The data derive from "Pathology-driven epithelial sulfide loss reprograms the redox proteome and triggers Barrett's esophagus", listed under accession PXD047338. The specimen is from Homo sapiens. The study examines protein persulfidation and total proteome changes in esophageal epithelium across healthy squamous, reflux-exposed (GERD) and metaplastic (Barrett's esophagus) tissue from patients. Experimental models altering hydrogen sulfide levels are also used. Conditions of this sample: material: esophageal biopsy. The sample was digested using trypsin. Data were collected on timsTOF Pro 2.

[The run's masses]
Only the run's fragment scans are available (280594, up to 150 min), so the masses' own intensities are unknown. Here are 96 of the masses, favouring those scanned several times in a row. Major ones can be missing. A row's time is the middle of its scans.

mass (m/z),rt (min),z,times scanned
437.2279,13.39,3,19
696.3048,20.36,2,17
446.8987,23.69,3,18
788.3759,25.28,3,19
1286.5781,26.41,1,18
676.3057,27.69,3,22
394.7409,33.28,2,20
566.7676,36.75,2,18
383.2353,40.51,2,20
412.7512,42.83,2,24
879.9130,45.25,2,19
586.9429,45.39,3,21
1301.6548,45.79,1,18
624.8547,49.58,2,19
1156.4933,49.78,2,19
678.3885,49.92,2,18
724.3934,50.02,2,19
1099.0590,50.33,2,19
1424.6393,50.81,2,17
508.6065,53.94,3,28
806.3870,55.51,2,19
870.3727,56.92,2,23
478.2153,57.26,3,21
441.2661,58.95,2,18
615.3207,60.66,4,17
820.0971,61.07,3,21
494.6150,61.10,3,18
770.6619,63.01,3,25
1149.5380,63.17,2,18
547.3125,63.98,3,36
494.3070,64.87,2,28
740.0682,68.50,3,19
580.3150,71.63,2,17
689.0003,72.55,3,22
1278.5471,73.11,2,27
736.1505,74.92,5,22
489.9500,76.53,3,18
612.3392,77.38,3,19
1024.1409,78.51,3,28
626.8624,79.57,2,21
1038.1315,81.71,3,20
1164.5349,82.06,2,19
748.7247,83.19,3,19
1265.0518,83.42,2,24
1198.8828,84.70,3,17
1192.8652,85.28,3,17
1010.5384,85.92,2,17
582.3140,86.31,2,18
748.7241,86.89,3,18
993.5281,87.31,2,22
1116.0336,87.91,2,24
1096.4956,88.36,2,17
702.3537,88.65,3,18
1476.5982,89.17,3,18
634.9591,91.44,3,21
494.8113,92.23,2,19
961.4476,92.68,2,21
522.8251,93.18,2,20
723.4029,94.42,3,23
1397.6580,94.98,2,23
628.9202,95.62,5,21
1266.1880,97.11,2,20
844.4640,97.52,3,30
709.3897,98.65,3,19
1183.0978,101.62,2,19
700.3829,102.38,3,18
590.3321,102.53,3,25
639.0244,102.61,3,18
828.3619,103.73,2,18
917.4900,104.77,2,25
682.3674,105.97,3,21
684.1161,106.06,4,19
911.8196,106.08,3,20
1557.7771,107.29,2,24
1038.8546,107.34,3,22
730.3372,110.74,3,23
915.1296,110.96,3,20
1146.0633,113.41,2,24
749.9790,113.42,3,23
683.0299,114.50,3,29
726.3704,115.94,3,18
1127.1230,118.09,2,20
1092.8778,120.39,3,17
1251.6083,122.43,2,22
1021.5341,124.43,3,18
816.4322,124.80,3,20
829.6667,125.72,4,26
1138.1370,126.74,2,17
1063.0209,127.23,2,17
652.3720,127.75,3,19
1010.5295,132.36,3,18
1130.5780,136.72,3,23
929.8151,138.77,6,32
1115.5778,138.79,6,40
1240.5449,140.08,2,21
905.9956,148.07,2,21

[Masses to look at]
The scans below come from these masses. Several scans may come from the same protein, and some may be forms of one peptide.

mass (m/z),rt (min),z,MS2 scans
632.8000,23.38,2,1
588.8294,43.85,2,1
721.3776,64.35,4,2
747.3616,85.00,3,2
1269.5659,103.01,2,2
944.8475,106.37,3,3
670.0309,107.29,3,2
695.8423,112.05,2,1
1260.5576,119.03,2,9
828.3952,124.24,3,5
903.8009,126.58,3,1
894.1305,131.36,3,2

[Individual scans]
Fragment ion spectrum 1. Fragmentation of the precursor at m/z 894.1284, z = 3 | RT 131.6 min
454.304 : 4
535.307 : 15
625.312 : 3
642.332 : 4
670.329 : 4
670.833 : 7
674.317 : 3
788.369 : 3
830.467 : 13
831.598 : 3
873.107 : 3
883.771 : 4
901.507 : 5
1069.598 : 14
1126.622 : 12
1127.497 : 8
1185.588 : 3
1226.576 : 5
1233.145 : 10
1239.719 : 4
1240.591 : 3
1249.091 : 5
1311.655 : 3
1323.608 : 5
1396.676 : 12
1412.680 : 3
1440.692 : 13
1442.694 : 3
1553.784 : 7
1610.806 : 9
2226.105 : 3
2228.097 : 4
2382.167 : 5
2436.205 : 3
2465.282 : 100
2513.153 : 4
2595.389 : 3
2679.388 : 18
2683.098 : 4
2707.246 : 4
Possible peptides:
  TIPYSDKLFEM(ox)VLGPAAYNVPLPK via the M+1 peak [35%]
Protein: MICOS complex subunit MIC60 (IMMT, Q16891), if the peptide is right
What each peak is: 454.304 (y4), 535.307 (y10(2+)), 788.369 (b7-NH3), 830.467 (y7), 901.507 (y8), 1069.598 (y10), 1126.622 (y11), 1233.145 (y22(2+)), 1239.719 (y12), 1323.608 (b11-H2O), 1440.692 (b12), 1553.784 (b13), 1610.806 (b14), 2226.105 (b20), 2436.205 (b22), 2465.282 (y22), 2679.388 (precursor)

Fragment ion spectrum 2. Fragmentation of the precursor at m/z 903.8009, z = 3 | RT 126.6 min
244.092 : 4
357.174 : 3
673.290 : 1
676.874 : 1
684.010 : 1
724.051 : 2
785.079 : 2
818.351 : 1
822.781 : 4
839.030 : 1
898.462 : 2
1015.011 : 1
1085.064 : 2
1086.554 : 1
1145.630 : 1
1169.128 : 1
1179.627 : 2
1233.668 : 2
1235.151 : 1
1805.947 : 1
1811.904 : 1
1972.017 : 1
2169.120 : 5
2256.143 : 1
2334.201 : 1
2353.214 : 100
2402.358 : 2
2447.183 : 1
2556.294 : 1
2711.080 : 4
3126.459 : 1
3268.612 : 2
Possible peptides:
  DQIPSPGLM(ox)VFPKPVTALEYTFSR [60%]
Protein: Sodium/potassium-transporting ATPase subunit beta-3 (ATP1B3, P54709), if the peptide is right
What each peak is: 244.092 (b2), 357.174 (b3), 785.079 (y21(3+)), 1085.064 (y19(2+)), 1233.668 (y22(2+)), 2169.120 (y19), 2256.143 (y20), 2353.214 (y21)

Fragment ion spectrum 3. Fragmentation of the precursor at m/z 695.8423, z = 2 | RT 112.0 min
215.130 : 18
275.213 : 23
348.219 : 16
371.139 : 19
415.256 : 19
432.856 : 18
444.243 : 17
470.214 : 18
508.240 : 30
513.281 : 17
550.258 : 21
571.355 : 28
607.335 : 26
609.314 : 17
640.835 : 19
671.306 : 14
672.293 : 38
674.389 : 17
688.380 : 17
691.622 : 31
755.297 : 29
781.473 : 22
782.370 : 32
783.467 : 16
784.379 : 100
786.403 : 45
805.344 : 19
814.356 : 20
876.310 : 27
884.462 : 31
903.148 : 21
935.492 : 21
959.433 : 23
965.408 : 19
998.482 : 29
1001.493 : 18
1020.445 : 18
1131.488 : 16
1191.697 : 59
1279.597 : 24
Possible peptides:
  (pyro)-QPALDVLYDVM(ox)K [90%]
Protein: Eukaryotic translation initiation factor 3 subunit A (EIF3A, Q14152)
What each peak is: 444.243 (y4-CH4SO), 508.240 (b5), 671.306 (y5), 784.379 (y6), 998.482 (b9)

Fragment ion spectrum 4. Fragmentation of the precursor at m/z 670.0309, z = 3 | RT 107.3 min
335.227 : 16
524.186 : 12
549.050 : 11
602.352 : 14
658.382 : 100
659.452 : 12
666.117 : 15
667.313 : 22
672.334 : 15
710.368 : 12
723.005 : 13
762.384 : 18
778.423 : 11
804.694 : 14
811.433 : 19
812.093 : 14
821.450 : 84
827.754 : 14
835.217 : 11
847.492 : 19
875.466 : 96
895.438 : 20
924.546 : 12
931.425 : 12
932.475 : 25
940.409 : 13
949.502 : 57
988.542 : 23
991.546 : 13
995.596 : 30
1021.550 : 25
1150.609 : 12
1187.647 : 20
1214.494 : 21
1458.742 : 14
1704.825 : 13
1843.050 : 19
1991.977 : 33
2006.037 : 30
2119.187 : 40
Possible peptides:
  LKEM(ox)FPIIAQYGDVLVR [90%]
Protein: Cytochrome P450 3A5 (CYP3A5, P20815)
What each peak is: 658.382 (y6), 762.384 (b6), 811.433 (b14(2+)), 821.450 (y7), 875.466 (b7), 924.546 (b8-CH4SO), 932.475 (y8-NH3), 949.502 (y8), 988.542 (b8), 995.596 (b9-CH4SO), 1187.647 (b10)

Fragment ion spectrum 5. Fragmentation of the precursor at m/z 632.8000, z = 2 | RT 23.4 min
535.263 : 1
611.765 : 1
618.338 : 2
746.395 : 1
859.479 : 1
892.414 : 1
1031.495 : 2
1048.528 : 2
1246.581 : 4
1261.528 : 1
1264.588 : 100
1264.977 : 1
Possible peptides:
  SEREEVSSWR [90%]
Protein: Eukaryotic translation initiation factor 3 subunit A (EIF3A, Q14152)
What each peak is: 535.263 (y4), 892.414 (y7), 1031.495 (y8-NH3), 1048.528 (y8), 1264.588 (precursor)

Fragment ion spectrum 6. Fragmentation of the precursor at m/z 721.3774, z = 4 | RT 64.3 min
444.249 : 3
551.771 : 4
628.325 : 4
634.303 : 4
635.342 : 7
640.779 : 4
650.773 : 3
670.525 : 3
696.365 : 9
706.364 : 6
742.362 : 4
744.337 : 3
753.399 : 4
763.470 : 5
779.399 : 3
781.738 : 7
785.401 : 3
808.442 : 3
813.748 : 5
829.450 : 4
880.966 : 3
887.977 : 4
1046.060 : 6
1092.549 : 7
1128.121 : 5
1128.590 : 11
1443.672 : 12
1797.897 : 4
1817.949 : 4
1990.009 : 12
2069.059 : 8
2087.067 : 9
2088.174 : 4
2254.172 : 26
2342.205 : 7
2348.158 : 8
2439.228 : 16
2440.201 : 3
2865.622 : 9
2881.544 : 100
Possible peptides:
  DVTKPSPAPNTDRPISLSNEKDFVVR [90%]
Protein: Microtubule-associated serine/threonine-protein kinase 4 (MAST4, O15021)
What each peak is: 444.249 (b4), 628.325 (b6), 635.342 (y5), 696.365 (y18(3+)), 779.399 (b8-NH3), 813.748 (y22(3+)), 887.977 (y15(2+)), 1990.009 (y17), 2069.059 (y18-H2O), 2087.067 (y18), 2342.205 (y21), 2439.228 (y22)

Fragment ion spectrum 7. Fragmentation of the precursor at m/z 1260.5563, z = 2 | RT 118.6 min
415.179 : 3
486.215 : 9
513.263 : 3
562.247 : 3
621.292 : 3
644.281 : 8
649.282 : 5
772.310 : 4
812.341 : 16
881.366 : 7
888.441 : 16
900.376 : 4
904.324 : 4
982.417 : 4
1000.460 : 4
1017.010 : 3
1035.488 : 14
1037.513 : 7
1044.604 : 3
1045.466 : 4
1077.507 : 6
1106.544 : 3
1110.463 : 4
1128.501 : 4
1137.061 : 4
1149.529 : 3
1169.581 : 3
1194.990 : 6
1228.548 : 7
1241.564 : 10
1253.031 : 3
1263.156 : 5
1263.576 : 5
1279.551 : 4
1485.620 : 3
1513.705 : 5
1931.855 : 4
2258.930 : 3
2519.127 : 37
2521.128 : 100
Possible peptides:
  DIEQYYSTQIDEM(ox)PM(ox)NVADLI [90%]
Protein: Eukaryotic initiation factor 4A-III (EIF4A3, P38919)
What each peak is: 486.215 (b4), 649.282 (b5), 812.341 (b6), 881.366 (b7-H2O), 888.441 (y8), 982.417 (b8-H2O), 1035.488 (y9), 1110.463 (b9-H2O), 1128.501 (b9), 1241.564 (b10), 1279.551 (y11), 1485.620 (b12), 2258.930 (b19-NH3)

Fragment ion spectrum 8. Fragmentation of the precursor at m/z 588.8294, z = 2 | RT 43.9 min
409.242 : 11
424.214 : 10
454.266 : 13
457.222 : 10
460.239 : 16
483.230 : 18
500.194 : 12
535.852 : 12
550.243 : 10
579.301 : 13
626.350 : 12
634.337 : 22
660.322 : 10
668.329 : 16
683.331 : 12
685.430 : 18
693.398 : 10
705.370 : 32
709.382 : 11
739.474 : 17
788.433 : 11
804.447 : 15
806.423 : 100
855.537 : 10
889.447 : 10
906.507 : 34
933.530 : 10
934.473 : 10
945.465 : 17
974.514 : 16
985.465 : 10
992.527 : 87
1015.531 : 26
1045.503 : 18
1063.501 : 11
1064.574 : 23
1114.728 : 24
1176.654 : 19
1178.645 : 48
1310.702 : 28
Possible peptides:
  ALSVTATVGETK [90%]
Protein: Microtubule-associated serine/threonine-protein kinase 4 (MAST4, O15021)
What each peak is: 454.266 (b5-H2O), 626.350 (b7-H2O), 634.337 (y6), 705.370 (y7), 806.423 (y8), 974.514 (y10-H2O), 992.527 (y10), 1176.654 (precursor)

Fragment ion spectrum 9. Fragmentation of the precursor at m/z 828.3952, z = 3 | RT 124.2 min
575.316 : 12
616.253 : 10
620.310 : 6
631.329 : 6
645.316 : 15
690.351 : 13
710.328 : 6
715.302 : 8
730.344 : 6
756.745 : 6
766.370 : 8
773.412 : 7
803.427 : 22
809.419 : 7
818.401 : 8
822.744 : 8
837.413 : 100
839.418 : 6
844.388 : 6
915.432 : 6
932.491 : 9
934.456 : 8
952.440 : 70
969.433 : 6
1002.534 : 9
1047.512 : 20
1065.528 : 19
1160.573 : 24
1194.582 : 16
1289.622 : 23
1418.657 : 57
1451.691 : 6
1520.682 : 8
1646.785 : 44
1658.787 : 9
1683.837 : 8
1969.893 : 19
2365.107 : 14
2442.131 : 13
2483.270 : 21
Possible peptides:
  AFKDIDIEDLEELDPDFIM(ox)AK [90%]
Protein: Eukaryotic translation initiation factor 3 subunit A (EIF3A, Q14152)
What each peak is: 575.316 (b5), 645.316 (b11(2+)), 690.351 (b6), 710.328 (y12-NH3(2+)), 766.370 (b13(2+)), 773.412 (y7-CH4SO), 803.427 (b7), 837.413 (y7), 915.432 (b8-NH3), 952.440 (y8), 1047.512 (b9), 1065.528 (y9), 1160.573 (b10), 1194.582 (y10), 1289.622 (b11), 1418.657 (b12), 1646.785 (b14)

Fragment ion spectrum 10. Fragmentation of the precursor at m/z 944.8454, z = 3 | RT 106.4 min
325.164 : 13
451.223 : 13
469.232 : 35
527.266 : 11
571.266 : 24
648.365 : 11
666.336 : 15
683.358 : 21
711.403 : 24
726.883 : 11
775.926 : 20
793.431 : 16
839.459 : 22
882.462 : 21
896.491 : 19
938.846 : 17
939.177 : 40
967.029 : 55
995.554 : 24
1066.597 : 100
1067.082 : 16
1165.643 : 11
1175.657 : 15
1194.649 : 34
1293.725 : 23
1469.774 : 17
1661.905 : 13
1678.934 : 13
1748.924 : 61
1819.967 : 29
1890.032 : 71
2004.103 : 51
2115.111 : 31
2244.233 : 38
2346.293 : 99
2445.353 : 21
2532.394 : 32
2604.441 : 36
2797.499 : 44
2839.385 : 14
Possible peptides:
  QTASVTLQAIAAQNAAVQAVNAHSNILK [99%]
Protein: MICOS complex subunit MIC60 (IMMT, Q16891)
What each peak is: 469.232 (b5-H2O), 571.266 (b6-NH3), 711.403 (y6), 839.459 (y16(2+)), 882.462 (b9-H2O), 896.491 (y8), 938.846 (precursor-H2O(3+)), 939.177 (precursor-NH3(3+)), 967.029 (y19(2+)), 995.554 (y9), 1066.597 (y10), 1194.649 (y11), 1293.725 (y12), 1748.924 (y17), 1819.967 (y18), 2004.103 (y20), 2115.111 (y21-NH3), 2346.293 (y23), 2445.353 (y24), 2532.394 (y25)

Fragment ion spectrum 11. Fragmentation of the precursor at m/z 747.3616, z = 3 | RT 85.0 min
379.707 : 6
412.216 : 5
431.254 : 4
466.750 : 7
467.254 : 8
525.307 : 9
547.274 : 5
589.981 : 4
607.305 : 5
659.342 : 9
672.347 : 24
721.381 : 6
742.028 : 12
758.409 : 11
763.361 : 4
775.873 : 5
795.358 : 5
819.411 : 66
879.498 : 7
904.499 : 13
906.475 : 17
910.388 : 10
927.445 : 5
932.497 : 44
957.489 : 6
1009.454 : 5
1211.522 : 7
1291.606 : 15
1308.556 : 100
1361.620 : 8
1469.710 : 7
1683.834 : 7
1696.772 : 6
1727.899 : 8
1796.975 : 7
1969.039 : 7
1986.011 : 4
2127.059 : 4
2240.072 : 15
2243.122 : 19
Possible peptides:
  GRPITM(ox)FIPSDVDNYDDIR [90%]
Protein: Echinoderm microtubule-associated protein-like 4 (EML4, Q9HC35)
What each peak is: 466.750 (b8(2+)), 525.307 (b5), 607.305 (b11-H2O(2+)), 672.347 (b6), 795.358 (y6), 819.411 (b7), 904.499 (a8), 910.388 (y7), 932.497 (b8), 1009.454 (y8), 1211.522 (y10), 1308.556 (y11)

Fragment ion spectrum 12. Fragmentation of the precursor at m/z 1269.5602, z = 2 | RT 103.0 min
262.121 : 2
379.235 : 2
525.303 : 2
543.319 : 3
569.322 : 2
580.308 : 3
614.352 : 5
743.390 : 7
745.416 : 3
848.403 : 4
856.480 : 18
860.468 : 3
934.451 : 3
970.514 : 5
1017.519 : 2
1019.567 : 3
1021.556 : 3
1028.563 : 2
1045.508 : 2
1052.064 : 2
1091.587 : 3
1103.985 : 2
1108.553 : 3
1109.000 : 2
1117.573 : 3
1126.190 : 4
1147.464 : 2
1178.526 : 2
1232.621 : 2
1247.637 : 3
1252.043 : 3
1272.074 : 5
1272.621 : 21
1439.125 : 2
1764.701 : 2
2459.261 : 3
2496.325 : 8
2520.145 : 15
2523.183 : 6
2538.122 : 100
Possible peptides:
  TSQLLAELNFEEDEEDTYYTK [90%]
Protein: Regulator of nonsense transcripts 1 (UPF1, Q92900)
What each peak is: 525.303 (b5-H2O), 543.319 (b5), 614.352 (b6), 743.390 (b7), 856.480 (b8), 970.514 (b9), 1117.573 (b10), 2538.122 (precursor)

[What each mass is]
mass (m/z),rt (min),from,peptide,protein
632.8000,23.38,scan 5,SEREEVSSWR,EIF3A
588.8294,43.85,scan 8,ALSVTATVGETK,MAST4
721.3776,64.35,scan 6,DVTKPSPAPNTDRPISLSNEKDFVVR,MAST4
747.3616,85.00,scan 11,GRPITM(ox)FIPSDVDNYDDIR,EML4
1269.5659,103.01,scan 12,TSQLLAELNFEEDEEDTYYTK,UPF1
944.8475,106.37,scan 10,QTASVTLQAIAAQNAAVQAVNAHSNILK,IMMT
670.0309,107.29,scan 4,LKEM(ox)FPIIAQYGDVLVR,CYP3A5
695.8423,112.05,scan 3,(pyro)-QPALDVLYDVM(ox)K,EIF3A
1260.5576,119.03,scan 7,DIEQYYSTQIDEM(ox)PM(ox)NVADLI,EIF4A3
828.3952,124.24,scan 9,AFKDIDIEDLEELDPDFIM(ox)AK,EIF3A
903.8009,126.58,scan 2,DQIPSPGLM(ox)VFPKPVTALEYTFSR (uncertain),"ATP1B3, if the peptide is right"
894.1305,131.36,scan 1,TIPYSDKLFEM(ox)VLGPAAYNVPLPK via the M+1 peak (only a guess),"IMMT, if the peptide is right"

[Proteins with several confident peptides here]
- Scans 3, 5 and 9: 3 peptides of Eukaryotic translation initiation factor 3 subunit A (EIF3A, Q14152). These scans cover residues 25-36, 652-672 and 1302-1311 of its 1382 residues.
- Scans 6 and 8: 2 peptides of Microtubule-associated serine/threonine-protein kinase 4 (MAST4, O15021). These scans cover residues 2550-2561 and 2581-2606 of its 2623 residues.